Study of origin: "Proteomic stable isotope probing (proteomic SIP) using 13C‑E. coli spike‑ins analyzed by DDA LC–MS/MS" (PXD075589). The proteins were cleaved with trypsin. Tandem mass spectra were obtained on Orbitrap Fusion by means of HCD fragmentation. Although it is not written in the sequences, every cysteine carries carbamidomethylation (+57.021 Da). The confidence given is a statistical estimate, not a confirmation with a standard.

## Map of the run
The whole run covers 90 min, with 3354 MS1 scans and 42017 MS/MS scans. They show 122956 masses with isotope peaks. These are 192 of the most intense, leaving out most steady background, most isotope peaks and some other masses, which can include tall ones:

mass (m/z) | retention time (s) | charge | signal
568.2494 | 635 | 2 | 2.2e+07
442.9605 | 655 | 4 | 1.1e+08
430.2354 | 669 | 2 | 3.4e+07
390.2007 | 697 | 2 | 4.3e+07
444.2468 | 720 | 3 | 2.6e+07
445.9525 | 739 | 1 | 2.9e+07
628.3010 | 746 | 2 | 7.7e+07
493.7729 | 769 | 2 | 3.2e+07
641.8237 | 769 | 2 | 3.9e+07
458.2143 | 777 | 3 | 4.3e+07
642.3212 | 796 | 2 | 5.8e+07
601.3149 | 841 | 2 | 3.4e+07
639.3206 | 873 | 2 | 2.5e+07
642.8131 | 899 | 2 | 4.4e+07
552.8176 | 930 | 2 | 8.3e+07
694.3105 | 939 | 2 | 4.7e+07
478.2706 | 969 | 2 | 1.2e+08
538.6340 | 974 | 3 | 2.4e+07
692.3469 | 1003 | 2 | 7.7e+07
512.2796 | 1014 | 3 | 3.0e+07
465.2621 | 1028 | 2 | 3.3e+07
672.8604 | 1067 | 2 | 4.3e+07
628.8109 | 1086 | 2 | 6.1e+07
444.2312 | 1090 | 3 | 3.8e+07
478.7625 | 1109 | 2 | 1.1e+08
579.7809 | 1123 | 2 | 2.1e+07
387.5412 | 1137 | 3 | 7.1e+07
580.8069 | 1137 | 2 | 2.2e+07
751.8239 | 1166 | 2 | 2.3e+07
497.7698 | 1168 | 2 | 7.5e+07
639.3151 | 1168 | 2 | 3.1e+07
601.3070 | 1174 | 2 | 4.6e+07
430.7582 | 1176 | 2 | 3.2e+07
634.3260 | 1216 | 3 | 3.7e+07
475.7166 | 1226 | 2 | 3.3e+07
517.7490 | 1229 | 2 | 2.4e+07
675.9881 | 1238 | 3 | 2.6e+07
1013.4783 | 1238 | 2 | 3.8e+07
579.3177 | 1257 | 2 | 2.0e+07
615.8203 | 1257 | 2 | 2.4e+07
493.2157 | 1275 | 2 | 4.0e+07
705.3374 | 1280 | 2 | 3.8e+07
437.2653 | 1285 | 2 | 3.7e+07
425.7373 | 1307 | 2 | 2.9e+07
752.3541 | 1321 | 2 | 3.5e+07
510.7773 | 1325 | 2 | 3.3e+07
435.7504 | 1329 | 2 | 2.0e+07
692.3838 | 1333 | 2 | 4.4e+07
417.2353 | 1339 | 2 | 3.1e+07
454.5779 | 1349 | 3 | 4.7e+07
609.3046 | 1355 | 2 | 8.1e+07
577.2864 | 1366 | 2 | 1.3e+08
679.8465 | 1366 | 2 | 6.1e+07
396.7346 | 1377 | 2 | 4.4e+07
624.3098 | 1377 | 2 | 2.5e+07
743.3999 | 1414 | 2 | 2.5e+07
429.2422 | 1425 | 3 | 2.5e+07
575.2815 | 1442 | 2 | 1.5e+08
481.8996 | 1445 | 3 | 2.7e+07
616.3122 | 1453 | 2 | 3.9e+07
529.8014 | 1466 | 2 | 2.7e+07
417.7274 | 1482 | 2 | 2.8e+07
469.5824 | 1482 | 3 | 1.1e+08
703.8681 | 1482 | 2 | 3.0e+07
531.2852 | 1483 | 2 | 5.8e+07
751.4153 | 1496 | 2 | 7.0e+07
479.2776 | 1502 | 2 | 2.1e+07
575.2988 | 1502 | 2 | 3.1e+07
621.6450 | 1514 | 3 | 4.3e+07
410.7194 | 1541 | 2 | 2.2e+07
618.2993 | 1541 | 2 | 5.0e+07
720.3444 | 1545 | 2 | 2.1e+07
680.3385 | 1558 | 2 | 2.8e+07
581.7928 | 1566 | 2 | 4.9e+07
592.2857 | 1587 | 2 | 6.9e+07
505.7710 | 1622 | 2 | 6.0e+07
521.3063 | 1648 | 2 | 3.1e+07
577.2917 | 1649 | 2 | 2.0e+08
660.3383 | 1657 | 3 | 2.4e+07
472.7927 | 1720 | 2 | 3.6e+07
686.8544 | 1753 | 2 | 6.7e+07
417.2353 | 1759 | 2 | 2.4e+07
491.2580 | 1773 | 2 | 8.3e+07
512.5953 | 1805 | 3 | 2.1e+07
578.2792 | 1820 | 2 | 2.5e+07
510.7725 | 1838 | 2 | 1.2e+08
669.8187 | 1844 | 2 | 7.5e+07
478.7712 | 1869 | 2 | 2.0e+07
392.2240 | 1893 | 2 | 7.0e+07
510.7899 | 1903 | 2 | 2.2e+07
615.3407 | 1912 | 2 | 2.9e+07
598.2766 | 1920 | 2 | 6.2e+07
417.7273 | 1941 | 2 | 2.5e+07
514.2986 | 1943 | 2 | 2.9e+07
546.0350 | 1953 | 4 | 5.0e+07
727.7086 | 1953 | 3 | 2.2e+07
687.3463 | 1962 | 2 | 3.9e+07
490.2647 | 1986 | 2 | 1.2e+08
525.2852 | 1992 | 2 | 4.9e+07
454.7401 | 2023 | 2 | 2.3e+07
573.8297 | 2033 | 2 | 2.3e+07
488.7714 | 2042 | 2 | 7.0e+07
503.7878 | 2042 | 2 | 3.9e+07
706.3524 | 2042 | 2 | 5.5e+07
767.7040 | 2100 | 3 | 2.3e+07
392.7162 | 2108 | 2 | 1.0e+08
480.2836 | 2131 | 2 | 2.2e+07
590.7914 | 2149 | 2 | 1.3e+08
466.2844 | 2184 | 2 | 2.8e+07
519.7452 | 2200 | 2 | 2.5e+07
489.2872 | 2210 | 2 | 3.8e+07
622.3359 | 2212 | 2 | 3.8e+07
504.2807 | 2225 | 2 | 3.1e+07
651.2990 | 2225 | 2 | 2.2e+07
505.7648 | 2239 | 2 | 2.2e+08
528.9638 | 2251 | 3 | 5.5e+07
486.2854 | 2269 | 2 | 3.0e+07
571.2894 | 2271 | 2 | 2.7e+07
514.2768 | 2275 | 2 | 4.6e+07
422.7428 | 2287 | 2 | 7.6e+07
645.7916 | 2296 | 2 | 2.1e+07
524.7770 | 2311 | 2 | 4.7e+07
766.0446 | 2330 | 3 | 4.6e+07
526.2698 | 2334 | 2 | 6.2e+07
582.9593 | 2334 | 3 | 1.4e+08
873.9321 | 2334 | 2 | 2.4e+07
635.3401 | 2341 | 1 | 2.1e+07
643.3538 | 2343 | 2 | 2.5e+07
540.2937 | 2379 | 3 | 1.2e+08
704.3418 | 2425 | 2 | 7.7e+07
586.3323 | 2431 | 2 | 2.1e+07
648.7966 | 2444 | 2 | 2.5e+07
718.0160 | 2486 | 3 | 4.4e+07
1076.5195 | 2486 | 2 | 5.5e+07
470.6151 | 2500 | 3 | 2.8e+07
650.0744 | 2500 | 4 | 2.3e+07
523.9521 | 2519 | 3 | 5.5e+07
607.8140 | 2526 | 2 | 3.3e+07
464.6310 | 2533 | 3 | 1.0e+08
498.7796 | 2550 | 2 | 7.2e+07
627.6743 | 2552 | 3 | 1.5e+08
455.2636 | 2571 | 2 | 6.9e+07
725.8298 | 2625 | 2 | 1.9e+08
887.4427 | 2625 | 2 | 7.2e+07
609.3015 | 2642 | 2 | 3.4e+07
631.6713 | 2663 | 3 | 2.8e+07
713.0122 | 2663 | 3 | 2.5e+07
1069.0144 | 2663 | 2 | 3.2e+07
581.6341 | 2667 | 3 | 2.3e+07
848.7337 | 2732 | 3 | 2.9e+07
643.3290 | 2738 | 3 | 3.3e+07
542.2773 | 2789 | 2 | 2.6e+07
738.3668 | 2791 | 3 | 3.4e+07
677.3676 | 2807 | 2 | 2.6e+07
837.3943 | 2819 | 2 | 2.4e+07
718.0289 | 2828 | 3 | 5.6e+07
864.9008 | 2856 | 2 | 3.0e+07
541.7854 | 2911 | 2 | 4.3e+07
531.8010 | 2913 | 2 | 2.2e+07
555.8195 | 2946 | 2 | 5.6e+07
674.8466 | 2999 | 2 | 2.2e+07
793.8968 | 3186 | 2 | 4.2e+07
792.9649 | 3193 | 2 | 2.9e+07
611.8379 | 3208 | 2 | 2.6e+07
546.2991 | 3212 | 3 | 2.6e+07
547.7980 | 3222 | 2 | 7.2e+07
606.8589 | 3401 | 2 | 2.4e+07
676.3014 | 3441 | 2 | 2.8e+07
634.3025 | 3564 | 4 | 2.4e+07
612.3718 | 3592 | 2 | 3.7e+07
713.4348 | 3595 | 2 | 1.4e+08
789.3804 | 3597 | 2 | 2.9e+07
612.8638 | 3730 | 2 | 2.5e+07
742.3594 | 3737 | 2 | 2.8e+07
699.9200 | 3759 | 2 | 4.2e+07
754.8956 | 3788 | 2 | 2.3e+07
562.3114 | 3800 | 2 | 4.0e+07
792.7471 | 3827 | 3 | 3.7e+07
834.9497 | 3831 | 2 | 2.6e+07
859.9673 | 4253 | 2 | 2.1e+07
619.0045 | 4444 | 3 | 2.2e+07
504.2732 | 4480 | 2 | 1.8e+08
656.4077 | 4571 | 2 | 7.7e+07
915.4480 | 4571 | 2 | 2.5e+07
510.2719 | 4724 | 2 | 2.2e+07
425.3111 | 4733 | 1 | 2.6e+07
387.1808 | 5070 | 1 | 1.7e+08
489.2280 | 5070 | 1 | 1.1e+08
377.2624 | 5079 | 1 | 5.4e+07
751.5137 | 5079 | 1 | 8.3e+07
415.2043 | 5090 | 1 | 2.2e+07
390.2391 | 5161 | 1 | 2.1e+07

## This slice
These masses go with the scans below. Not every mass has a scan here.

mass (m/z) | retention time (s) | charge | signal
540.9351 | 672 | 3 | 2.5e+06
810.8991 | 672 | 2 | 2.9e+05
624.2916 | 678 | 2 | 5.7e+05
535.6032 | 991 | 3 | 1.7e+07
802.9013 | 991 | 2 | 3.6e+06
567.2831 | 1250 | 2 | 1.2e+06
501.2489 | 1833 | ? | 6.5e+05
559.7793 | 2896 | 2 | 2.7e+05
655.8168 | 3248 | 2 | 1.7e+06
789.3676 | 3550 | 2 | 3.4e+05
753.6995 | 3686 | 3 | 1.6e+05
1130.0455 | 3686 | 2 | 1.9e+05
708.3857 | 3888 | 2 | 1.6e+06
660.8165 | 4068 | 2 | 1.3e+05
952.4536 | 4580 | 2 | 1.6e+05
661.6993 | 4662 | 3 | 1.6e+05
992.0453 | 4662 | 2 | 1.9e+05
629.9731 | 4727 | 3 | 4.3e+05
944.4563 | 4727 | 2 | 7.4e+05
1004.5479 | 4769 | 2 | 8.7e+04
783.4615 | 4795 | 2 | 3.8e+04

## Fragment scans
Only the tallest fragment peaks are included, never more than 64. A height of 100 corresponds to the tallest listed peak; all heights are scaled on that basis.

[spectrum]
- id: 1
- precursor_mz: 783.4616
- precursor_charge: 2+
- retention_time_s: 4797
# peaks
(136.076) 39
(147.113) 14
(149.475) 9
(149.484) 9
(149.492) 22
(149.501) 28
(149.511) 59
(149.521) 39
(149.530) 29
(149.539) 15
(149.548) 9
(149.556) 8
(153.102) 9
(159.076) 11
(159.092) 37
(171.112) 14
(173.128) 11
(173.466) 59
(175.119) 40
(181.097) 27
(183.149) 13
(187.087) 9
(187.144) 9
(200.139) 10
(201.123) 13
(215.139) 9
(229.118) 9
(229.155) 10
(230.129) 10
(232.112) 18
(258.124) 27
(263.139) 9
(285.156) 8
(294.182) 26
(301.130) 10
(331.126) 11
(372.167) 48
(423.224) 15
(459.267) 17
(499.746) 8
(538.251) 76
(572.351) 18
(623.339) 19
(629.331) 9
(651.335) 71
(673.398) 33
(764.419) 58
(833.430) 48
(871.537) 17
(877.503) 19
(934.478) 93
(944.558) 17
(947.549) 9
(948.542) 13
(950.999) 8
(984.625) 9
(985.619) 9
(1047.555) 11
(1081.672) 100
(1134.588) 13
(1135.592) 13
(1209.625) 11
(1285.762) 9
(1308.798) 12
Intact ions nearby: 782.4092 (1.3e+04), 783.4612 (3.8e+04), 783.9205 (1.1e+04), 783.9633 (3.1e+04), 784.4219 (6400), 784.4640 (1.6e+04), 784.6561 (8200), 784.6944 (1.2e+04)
Best candidate: AWNLPIGTLAQLLR
Match probability: 85%
Other contenders: something else (15%)
Explained peaks: {"1081.672": "y10+", "372.167": "b3+", "175.119": "y1+", "159.092": "W immonium", "258.124": "b2+", "871.537": "y8+", "1308.798": "y12+", "230.129": "a2+", "984.625": "y9+"}

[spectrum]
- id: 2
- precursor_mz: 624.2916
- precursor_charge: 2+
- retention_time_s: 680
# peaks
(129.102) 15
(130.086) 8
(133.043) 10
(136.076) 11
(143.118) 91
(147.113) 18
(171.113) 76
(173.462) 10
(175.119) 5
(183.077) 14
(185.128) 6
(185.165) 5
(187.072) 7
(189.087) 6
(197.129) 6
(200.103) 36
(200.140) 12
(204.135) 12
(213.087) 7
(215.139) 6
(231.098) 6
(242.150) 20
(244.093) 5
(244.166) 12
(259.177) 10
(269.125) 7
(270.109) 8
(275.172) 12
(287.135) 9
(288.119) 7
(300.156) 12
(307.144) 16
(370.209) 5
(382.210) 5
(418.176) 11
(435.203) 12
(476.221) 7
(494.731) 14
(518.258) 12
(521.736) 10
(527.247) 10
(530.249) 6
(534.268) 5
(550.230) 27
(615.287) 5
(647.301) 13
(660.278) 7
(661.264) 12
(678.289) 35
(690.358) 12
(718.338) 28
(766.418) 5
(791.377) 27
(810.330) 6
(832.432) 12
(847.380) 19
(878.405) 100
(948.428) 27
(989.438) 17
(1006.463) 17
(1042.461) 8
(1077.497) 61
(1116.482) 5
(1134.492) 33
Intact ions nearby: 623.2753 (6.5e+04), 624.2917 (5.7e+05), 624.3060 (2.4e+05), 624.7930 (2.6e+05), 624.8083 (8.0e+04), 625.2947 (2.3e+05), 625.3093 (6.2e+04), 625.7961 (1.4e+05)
Best candidate: IGETEAENEAGK
Match probability: 99%
Explained peaks: {"143.118": "a2+", "171.113": "b2+", "1134.492": "y11+", "718.338": "y7+", "948.428": "y9+", "847.380": "y8+", "147.113": "y1+", "129.102": "y1-H2O+", "647.301": "y6+", "204.135": "y2+", "300.156": "b3+", "518.258": "y5+", "275.172": "y3+", "130.086": "y1-NH3+", "270.109": "int(GET-H2O)", "288.119": "int(GET)", "530.249": "b5+", "1116.482": "y11-H2O+", "615.287": "prec-H2O++"}

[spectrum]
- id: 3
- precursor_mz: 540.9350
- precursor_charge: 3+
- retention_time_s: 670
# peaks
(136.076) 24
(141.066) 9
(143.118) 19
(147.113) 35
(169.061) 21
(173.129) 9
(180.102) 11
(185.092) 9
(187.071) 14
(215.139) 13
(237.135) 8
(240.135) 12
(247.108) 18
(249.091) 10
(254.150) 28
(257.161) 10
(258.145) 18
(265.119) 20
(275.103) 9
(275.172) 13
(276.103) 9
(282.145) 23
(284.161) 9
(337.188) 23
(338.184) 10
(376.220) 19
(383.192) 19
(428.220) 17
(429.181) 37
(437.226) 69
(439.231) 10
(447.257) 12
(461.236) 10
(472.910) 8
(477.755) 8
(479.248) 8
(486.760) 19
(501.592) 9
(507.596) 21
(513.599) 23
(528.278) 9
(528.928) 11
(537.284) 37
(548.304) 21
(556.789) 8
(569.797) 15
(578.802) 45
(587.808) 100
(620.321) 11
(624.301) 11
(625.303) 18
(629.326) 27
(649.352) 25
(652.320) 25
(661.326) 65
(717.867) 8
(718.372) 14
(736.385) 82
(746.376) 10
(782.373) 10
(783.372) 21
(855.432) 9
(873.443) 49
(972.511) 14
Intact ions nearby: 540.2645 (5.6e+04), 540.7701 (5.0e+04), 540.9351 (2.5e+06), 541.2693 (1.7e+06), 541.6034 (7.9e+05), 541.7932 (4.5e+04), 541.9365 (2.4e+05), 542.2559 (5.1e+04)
Best candidate: EGLM[Oxidation]TTVHSTTATQK
Match probability: 99%
Explained peaks: {"587.808": "y11++", "736.385": "y7+", "437.226": "y8++", "661.326": "y12++", "873.443": "y8+", "578.802": "y11-H2O++", "429.181": "b4-H2O+", "537.284": "y10++", "147.113": "y1+", "629.326": "y12-CH4SO++", "649.352": "y6+", "652.320": "y12-H2O++", "282.145": "b3-H2O+", "169.061": "b2-H2O+", "548.304": "y5+", "383.192": "b4-CH4SO+", "486.760": "y9++", "376.220": "y3+", "258.145": "y2-NH3+", "428.220": "y8-H2O++", "972.511": "y9+", "187.071": "b2+", "718.372": "y7-H2O+", "275.172": "y2+", "447.257": "y4+", "180.102": "y3-NH3++", "439.231": "int(TTVH)", "249.091": "int(M[Oxidation]T)", "338.184": "int(TVH)", "257.161": "y2-H2O+", "746.376": "y14++", "528.278": "y10-H2O++", "855.432": "y8-H2O+", "477.755": "y9-H2O++", "237.135": "int(VH)", "717.867": "y13++"}

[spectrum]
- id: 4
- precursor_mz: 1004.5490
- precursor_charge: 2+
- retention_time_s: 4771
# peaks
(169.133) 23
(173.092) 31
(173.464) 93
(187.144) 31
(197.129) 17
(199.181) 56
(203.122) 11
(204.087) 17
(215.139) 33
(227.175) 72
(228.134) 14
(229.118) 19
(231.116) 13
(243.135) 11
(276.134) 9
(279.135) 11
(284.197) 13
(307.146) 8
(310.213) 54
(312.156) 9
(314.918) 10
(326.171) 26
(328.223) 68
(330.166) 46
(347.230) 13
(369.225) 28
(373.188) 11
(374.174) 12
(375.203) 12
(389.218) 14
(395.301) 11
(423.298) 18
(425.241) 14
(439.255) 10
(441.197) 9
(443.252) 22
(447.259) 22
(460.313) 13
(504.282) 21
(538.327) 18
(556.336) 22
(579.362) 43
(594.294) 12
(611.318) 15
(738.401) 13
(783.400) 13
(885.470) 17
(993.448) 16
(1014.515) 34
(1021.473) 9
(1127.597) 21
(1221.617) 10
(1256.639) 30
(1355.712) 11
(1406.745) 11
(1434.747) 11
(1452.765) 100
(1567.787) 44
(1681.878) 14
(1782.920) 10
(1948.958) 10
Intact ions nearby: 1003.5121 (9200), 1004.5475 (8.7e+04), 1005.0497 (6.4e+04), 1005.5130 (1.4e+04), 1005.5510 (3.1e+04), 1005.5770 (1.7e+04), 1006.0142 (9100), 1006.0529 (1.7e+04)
Best candidate: ILTLDPVEIEFYDLTVK
Match probability: 99%
Explained peaks: {"1452.765": "y12+", "227.175": "b2+", "328.223": "b3+", "199.181": "a2+", "310.213": "b3-H2O+", "330.166": "int(TLD)", "1567.787": "y13+", "1014.515": "y8+", "215.139": "int(LT)", "187.144": "int(LT-CO)", "1256.639": "y10+", "326.171": "int(LDP)", "169.133": "int(PV-CO)", "556.336": "b5+", "443.252": "int(LTLD)", "1127.597": "y9+", "229.118": "int(LD)", "538.327": "b5-H2O+", "423.298": "b4-H2O+", "885.470": "y7+", "197.129": "int(PV)", "425.241": "int(LDPV)", "738.401": "y6+", "347.230": "y3+", "460.313": "y4+", "1434.747": "y12-H2O+", "243.135": "int(EI)", "1355.712": "y11+", "439.255": "int(PVEI)", "312.156": "int(DPV)", "441.197": "int(DPVE)"}

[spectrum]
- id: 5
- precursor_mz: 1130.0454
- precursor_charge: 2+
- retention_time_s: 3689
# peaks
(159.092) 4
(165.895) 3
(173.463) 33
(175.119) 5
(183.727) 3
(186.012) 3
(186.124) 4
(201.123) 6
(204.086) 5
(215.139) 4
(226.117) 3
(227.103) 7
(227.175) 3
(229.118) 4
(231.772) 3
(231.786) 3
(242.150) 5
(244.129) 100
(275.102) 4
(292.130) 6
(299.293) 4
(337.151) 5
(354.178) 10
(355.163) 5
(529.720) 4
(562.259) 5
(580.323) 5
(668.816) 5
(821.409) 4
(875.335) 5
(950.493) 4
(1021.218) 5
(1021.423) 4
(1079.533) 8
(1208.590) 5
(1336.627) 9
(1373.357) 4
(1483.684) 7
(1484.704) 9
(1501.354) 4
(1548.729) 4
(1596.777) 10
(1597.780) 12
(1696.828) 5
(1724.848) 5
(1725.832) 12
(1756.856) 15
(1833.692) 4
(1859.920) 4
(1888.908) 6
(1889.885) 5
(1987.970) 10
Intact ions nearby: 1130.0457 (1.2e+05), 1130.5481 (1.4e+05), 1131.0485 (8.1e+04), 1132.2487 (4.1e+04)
Best candidate: RFYLAGNQEQEFLQYQPQ
Match probability: 90%
Explained peaks: {"244.129": "y2+", "1597.780": "b13+ 13C", "354.178": "y3-H2O+", "1596.777": "b13+", "1336.627": "b11+", "1079.533": "b9+", "227.103": "y2-NH3+", "1483.684": "b12+", "292.130": "int(QY)", "1724.848": "b14+", "580.323": "b4+", "355.163": "y3-NH3+", "668.816": "b11++", "242.150": "int(LQ)", "950.493": "b8+", "226.117": "y2-H2O+"}

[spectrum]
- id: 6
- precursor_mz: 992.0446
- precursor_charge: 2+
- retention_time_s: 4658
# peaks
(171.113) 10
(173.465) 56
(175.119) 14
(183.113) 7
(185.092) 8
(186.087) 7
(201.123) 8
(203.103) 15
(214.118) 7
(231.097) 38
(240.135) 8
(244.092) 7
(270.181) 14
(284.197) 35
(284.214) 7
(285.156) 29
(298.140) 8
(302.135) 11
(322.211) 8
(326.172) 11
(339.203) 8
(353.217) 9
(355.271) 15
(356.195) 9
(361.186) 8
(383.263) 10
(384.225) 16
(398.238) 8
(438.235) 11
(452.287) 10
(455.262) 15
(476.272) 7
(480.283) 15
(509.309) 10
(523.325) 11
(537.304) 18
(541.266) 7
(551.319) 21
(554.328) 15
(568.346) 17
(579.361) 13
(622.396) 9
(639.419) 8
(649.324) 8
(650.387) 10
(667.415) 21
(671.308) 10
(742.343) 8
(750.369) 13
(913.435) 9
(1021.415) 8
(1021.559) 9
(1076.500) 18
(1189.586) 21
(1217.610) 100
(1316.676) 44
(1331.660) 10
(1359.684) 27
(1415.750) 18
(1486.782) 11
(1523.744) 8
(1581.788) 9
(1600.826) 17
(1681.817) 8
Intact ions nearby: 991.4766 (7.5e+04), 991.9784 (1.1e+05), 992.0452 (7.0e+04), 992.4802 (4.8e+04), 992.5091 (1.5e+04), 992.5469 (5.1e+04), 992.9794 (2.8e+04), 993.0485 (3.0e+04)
Best candidate: IGLVNAVVPAEELMATVEK
Match probability: 90%
Explained peaks: {"1217.610": "y11+", "1316.676": "y12+", "284.197": "b3+", "285.156": "int(VNA)", "551.319": "b6-NH3+", "667.415": "b7+", "1415.750": "y13+", "1600.826": "y15+", "568.346": "b6+", "384.225": "int(GLVN)", "355.271": "a4+", "480.283": "b5-NH3+", "270.181": "int(GLV)", "1486.782": "y14+", "671.308": "int(PAEELM)", "383.263": "b4+", "171.113": "b2+", "650.387": "b7-NH3+", "639.419": "a7+", "398.238": "int(LVNA)", "298.140": "int(PAE)", "476.272": "y4+"}

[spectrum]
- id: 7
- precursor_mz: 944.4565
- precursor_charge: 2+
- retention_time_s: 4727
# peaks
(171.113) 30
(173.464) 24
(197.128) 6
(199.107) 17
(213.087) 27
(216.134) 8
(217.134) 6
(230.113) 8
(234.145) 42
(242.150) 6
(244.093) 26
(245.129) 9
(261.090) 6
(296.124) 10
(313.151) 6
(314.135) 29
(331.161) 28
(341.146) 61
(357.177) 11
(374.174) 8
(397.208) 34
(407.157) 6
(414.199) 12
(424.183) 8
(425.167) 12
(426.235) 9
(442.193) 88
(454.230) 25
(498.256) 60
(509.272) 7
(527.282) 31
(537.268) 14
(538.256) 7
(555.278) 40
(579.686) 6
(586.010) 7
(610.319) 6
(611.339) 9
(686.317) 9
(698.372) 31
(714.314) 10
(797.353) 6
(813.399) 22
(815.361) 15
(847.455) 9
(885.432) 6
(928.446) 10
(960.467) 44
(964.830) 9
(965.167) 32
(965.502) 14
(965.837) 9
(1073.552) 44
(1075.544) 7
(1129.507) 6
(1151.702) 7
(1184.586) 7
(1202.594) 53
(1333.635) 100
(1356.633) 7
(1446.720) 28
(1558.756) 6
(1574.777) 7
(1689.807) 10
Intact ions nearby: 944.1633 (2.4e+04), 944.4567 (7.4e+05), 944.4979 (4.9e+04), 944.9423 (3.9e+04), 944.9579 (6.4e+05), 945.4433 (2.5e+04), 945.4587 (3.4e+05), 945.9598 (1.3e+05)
Best candidate: TPDQIMELFDSITYSK
Match probability: 99%
Explained peaks: {"1333.635": "y11+", "442.193": "b4+", "341.146": "int(PDQ)", "498.256": "y4+", "1202.594": "y10+", "1073.552": "y9+", "960.467": "y8+", "234.145": "y2+", "555.278": "b5+", "397.208": "y3+", "698.372": "y6+", "527.282": "a5+", "171.113": "a2+", "314.135": "b3+", "1446.720": "y12+", "213.087": "int(PD)", "244.093": "int(DQ)", "454.230": "int(PDQI)", "813.399": "y7+", "199.107": "b2+", "815.361": "b7+", "537.268": "b5-H2O+", "425.167": "b4-NH3+", "414.199": "a4+", "357.177": "int(DQI)", "296.124": "b3-H2O+", "1689.807": "y14+", "928.446": "b8+", "714.314": "int(PDQIME)", "686.317": "b6+", "611.339": "y5+", "424.183": "b4-H2O+", "216.134": "y2-H2O+", "374.174": "int(IME)", "1574.777": "y13+", "1184.586": "y10-H2O+", "538.256": "b5-NH3+", "797.353": "b7-H2O+", "242.150": "int(QI)", "261.090": "int(ME)"}

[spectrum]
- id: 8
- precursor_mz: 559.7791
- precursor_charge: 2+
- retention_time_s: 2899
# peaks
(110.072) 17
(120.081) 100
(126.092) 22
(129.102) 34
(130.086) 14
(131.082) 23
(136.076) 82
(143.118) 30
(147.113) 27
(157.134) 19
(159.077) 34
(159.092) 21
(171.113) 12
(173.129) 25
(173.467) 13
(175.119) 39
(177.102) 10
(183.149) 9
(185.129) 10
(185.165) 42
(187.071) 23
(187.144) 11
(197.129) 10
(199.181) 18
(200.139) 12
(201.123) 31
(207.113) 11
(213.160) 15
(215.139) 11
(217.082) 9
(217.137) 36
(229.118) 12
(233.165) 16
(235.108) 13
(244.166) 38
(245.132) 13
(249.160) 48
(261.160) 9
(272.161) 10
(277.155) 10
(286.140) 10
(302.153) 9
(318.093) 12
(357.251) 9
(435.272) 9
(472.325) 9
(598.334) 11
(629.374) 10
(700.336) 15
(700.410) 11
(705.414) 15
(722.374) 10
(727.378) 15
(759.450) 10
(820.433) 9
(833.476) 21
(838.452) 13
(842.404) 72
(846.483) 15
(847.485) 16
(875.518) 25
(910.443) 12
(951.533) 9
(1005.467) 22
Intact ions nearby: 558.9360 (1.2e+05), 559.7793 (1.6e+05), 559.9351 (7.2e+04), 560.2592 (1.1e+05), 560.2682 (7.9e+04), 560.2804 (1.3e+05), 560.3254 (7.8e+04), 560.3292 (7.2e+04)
Best candidate: LYDEYFIR
Match probability: 99%
Explained peaks: {"120.081": "F immonium", "136.076": "Y immonium", "842.404": "y6+", "249.160": "a2+", "175.119": "y1+", "1005.467": "y7+", "727.378": "y5+", "598.334": "y4+", "277.155": "b2+", "435.272": "y3+"}

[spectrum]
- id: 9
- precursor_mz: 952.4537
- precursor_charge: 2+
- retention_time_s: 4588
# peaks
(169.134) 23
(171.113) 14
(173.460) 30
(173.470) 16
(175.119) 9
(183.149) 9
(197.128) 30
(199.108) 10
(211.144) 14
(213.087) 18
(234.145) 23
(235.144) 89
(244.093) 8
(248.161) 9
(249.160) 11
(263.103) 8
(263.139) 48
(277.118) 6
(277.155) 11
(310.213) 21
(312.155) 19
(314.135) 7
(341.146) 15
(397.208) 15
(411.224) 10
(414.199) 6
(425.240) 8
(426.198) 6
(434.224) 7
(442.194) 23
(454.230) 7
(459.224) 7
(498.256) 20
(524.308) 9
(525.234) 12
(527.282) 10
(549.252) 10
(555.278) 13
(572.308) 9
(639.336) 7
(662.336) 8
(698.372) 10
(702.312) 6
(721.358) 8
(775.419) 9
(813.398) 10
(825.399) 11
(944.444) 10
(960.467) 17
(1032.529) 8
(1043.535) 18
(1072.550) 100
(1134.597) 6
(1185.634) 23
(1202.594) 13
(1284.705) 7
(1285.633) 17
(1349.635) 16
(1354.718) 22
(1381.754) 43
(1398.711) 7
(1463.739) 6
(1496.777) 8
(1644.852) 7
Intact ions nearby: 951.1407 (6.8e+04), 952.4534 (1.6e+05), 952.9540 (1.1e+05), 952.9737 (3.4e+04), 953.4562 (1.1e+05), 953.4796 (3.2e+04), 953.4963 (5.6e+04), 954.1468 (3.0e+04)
Compared with scan 7, the neutral mass is about 15.99 Da heavier. Recurring here: scan 7's b5+, y2+, y3+, y4+, y6+, y7+, y8+ and y10+. Moved by the same mass: that scan's b6+ to 702.312, b8+ to 944.444, y11+ to 1349.635.
Best candidate: TPDQIM[Oxidation]ELFDSITYSK
Match probability: 99%
Explained peaks: {"442.194": "b4+", "234.145": "y2+", "498.256": "y4+", "1285.633": "y11-CH4SO+", "960.467": "y8+", "1349.635": "y11+", "341.146": "int(PDQ)", "397.208": "y3+", "171.113": "a2+", "555.278": "b5+", "1202.594": "y10+", "813.398": "y7+", "698.372": "y6+", "944.444": "b8+", "199.108": "b2+", "527.282": "a5+", "1398.711": "y12-CH4SO+", "314.135": "b3+", "454.230": "int(PDQI)", "702.312": "b6+", "414.199": "a4+"}

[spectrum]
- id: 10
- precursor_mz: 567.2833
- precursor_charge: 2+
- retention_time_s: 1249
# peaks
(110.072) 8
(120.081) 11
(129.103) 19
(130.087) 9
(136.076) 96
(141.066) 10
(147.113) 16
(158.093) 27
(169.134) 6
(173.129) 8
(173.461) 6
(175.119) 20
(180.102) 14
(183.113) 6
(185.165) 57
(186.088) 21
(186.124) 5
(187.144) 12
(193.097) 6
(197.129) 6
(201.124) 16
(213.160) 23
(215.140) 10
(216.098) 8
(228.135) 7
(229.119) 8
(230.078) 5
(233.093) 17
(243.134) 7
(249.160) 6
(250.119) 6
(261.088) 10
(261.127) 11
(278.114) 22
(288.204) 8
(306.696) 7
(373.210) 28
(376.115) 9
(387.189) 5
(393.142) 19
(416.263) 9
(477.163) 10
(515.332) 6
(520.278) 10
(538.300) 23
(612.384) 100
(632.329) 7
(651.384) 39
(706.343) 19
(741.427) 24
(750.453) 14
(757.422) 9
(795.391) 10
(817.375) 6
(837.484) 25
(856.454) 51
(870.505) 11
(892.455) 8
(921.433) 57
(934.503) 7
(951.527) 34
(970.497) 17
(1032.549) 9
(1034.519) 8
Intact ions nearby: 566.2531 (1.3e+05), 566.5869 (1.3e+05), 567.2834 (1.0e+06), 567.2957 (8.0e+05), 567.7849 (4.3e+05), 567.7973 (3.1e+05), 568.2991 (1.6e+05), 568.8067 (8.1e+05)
Best candidate: YNDEPVQIR
Match probability: 99%
Explained peaks: {"612.384": "y5+", "136.076": "Y immonium", "856.454": "y7+", "158.093": "y1-NH3+", "741.427": "y6+", "278.114": "b2+", "175.119": "y1+", "393.142": "b3+", "970.497": "y8+", "261.088": "b2-NH3+", "416.263": "y3+", "376.115": "b3-NH3+", "288.204": "y2+", "306.696": "y5++", "250.119": "a2+", "515.332": "y4+"}

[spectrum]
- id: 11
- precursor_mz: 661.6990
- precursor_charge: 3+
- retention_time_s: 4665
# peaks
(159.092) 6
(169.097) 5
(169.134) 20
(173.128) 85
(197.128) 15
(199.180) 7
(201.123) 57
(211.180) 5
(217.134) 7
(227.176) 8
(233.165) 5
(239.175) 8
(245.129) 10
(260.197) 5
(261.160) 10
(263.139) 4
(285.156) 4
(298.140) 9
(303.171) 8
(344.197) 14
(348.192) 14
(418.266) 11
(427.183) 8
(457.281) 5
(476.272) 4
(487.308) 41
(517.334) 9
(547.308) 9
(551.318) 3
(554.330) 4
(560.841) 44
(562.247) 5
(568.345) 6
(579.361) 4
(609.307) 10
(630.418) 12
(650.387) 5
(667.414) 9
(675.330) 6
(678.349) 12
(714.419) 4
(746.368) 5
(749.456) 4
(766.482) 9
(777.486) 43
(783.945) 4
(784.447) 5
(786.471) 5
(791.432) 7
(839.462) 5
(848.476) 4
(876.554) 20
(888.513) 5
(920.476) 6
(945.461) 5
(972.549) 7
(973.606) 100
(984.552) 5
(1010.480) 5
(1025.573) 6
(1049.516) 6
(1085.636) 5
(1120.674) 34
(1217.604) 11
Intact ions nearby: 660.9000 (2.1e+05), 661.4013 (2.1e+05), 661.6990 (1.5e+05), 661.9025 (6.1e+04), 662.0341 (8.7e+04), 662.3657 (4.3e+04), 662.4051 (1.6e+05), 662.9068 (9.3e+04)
The same neutral mass as scan 6, in a different charge state and at about the same time. Recurring here: that scan's b6+, b7+, y4+ and y11+.
Best candidate: IGLVNAVVPAEELMATVEK
Match probability: 90%
Explained peaks: {"678.349": "y6+", "1217.604": "y11+", "609.307": "y11++", "667.414": "b7+", "766.482": "b8+", "547.308": "y5+", "791.432": "y7+", "920.476": "y8+", "1049.516": "y9+", "568.345": "b6+", "650.387": "b7-NH3+", "476.272": "y4+", "749.456": "b8-NH3+", "551.318": "b6-NH3+"}

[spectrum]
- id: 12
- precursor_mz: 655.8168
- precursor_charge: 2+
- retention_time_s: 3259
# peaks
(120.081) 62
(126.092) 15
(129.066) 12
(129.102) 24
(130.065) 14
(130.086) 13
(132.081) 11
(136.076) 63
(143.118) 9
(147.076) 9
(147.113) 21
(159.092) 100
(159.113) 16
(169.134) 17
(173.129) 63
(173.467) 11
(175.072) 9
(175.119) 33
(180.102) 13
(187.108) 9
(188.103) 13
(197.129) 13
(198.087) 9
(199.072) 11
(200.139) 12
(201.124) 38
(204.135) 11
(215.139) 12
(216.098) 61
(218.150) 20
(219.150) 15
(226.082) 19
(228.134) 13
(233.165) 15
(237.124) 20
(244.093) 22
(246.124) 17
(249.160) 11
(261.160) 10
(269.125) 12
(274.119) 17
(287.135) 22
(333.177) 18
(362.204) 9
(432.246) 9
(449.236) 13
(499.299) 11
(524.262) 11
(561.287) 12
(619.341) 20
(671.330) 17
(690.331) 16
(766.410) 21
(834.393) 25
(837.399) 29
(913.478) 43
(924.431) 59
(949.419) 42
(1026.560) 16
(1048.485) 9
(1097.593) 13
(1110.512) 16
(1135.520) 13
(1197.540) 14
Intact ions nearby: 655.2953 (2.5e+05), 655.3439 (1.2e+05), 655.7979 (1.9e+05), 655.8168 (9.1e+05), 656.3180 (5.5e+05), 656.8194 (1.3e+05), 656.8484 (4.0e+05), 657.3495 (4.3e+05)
Best candidate: LSWSFEEVDAK
Match probability: 99%
Explained peaks: {"159.092": "W immonium", "173.129": "a2+", "120.081": "F immonium", "924.431": "y8+", "201.124": "b2+", "837.399": "y7+", "129.102": "y1-H2O+", "147.113": "y1+", "218.150": "y2+", "333.177": "y3+", "690.331": "y6+", "1110.512": "y9+", "1197.540": "y10+", "130.086": "y1-NH3+", "561.287": "y5+", "200.139": "y2-H2O+", "432.246": "y4+"}

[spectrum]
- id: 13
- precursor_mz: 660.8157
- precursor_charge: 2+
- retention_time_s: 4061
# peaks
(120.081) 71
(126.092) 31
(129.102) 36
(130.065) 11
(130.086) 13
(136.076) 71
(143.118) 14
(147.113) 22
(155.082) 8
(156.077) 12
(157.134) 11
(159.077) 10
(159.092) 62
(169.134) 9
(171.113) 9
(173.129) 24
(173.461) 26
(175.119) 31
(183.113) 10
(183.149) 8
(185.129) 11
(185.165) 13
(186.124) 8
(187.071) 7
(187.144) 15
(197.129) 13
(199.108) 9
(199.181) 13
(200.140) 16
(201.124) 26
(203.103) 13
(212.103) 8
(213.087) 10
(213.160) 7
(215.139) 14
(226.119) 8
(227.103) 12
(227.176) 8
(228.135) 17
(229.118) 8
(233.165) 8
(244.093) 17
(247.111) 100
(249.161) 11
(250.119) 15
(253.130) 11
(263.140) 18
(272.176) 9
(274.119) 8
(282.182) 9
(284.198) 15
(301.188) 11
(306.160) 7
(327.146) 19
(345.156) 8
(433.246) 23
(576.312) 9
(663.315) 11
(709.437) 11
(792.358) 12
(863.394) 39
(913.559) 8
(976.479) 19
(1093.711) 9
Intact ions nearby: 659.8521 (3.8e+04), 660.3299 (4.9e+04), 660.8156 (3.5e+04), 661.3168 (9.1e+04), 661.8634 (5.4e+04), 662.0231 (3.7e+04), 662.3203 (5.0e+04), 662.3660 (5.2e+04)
Best candidate: ASWLAEVEEMR
Match probability: 99%
Explained peaks: {"159.092": "W immonium", "863.394": "y7+", "175.119": "y1+", "327.146": "b3-H2O+", "976.479": "y8+", "792.358": "y6+", "663.315": "y5+", "159.077": "b2+", "345.156": "b3+", "306.160": "y2+"}

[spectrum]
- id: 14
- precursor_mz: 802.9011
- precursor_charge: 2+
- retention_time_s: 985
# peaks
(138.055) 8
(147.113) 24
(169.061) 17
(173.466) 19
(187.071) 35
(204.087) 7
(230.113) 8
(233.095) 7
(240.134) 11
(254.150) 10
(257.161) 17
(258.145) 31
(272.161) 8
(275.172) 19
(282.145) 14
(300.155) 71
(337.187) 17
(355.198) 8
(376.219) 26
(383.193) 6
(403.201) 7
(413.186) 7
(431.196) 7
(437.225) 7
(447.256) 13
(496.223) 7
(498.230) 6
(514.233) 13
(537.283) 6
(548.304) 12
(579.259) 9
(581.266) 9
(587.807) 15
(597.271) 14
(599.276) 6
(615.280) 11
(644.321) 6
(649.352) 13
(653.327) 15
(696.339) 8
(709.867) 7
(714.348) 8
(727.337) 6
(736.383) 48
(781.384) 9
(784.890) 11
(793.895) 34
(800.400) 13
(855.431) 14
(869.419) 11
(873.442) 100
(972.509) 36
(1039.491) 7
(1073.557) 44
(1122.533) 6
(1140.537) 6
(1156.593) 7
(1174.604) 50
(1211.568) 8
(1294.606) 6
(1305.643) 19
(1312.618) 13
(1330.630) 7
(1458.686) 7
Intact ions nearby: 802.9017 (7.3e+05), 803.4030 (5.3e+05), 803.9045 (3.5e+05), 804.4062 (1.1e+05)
Compared with scan 3, the neutral mass is about 16.00 Da lighter. Recurring here: that scan's y5+, y6+, y7+, y8+, y8++, y9+, y10++ and y11++. Shifted by that mass, divided by the ion's charge: scan 3's y12++ to 653.327, y13++ to 709.867.
Best candidate: EGLMTTVHSTTATQK
Match probability: 99%
Explained peaks: {"873.442": "y8+", "300.155": "b3+", "1174.604": "y11+", "736.383": "y7+", "1073.557": "y10+", "972.509": "y9+", "187.071": "b2+", "793.895": "prec-H2O++", "258.145": "y2-NH3+", "376.219": "y3+", "147.113": "y1+", "1305.643": "y12+", "275.172": "y2+", "257.161": "y2-H2O+", "169.061": "b2-H2O+", "653.327": "y12++", "587.807": "y11++", "282.145": "b3-H2O+", "855.431": "y8-H2O+", "649.352": "y6+", "1312.618": "b13-H2O+", "447.256": "y4+", "514.233": "b5-H2O+", "548.304": "y5+", "615.280": "b6-H2O+", "869.419": "b8+", "1211.568": "b12-H2O+", "272.161": "a3+", "230.113": "int(TQ)", "714.348": "b7-H2O+", "431.196": "b4+", "1156.593": "y11-H2O+", "437.225": "y8++", "1458.686": "b14+", "233.095": "int(MT)", "403.201": "a4+", "413.186": "b4-H2O+", "709.867": "y13++", "1330.630": "b13+", "1039.491": "b10-H2O+", "644.321": "y12-H2O++", "1140.537": "b11-H2O+", "537.283": "y10++"}

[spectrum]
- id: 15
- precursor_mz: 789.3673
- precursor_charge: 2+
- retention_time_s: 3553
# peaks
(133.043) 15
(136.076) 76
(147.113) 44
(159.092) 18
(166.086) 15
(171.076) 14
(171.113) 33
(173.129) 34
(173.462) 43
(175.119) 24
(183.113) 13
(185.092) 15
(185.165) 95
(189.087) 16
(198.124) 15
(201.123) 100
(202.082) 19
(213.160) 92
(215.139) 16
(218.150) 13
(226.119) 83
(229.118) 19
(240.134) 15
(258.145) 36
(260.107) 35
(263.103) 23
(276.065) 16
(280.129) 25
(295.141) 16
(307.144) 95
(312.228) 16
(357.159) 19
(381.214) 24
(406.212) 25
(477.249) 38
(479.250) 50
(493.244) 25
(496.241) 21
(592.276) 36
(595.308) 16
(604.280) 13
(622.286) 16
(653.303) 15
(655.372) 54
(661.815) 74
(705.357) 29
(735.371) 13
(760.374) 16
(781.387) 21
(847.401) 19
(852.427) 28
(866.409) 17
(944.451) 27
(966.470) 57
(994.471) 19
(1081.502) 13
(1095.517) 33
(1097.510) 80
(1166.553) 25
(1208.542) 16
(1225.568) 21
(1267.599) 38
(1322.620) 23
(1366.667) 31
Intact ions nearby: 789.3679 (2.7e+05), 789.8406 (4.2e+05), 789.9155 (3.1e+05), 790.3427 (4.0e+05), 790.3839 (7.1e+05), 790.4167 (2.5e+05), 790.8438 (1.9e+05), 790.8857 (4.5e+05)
Best candidate: not identified
Seems to contain ions of: IVVTATQMLESMQK, 2+, precursor 789.91. Ions: y1+ 147.113, b2+ 213.160, b3+ 312.228, y3+ 406.212, y4+ 493.244, y5+ 622.286, y6+ 735.371, y7+ 866.409, y8+ 994.471, y9+ 1095.517, y10+ 1166.553, y11+ 1267.599, y12+ 1366.667

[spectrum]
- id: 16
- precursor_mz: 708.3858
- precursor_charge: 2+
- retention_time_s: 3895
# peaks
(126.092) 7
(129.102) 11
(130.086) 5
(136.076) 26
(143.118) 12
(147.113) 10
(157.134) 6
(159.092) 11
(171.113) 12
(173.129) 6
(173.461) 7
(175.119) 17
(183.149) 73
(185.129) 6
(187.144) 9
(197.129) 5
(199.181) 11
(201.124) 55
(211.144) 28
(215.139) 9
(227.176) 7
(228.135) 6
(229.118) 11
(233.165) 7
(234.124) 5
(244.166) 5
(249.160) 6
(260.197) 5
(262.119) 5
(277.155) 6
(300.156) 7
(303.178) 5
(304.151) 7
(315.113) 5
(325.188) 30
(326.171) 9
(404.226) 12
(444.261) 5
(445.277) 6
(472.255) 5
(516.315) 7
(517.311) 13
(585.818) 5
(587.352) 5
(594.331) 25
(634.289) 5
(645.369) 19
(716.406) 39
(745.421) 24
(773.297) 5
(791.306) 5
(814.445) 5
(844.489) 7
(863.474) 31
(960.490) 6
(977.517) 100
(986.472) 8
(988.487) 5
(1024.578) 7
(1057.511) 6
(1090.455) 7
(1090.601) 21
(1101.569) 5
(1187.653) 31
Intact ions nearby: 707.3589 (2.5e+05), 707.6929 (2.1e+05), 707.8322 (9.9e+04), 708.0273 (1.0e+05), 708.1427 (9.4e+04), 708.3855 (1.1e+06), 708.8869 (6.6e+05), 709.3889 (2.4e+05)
Best candidate: DIPINFAQLTQR
Match probability: 99%
Explained peaks: {"977.517": "y8+", "183.149": "int(IP-CO)", "201.124": "a2+", "716.406": "y6+", "863.474": "y7+", "1187.653": "y10+", "325.188": "int(PIN)", "211.144": "int(IP)", "594.331": "y10++", "1090.601": "y9+", "645.369": "y5+", "175.119": "y1+", "517.311": "y4+", "404.226": "y3+", "229.118": "b2+", "215.139": "int(LT)", "326.171": "b3+", "187.144": "int(LT-CO)", "960.490": "y8-NH3+", "228.135": "int(IN)", "472.255": "int(PINF)", "585.818": "y10-NH3++", "303.178": "y2+", "262.119": "int(NF)", "234.124": "int(NF-CO)", "197.129": "int(LT-H2O)"}

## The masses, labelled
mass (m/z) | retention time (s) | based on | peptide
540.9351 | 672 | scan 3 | EGLM[Oxidation]TTVHSTTATQK
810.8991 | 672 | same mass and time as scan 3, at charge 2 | EGLM[Oxidation]TTVHSTTATQK
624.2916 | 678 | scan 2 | IGETEAENEAGK
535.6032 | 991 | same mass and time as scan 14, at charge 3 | EGLMTTVHSTTATQK
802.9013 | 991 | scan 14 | EGLMTTVHSTTATQK
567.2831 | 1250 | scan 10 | YNDEPVQIR
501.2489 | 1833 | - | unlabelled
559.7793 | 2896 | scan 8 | LYDEYFIR
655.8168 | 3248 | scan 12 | LSWSFEEVDAK
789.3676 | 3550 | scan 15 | unlabelled
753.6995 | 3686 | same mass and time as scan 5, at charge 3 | RFYLAGNQEQEFLQYQPQ
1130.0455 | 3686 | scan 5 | RFYLAGNQEQEFLQYQPQ
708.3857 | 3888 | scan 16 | DIPINFAQLTQR
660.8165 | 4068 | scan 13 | ASWLAEVEEMR
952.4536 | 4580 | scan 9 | TPDQIM[Oxidation]ELFDSITYSK
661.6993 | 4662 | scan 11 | IGLVNAVVPAEELMATVEK
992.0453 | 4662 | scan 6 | IGLVNAVVPAEELMATVEK
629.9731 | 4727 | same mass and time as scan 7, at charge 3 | TPDQIMELFDSITYSK
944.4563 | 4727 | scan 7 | TPDQIMELFDSITYSK
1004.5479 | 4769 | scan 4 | ILTLDPVEIEFYDLTVK
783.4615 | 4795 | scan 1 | AWNLPIGTLAQLLR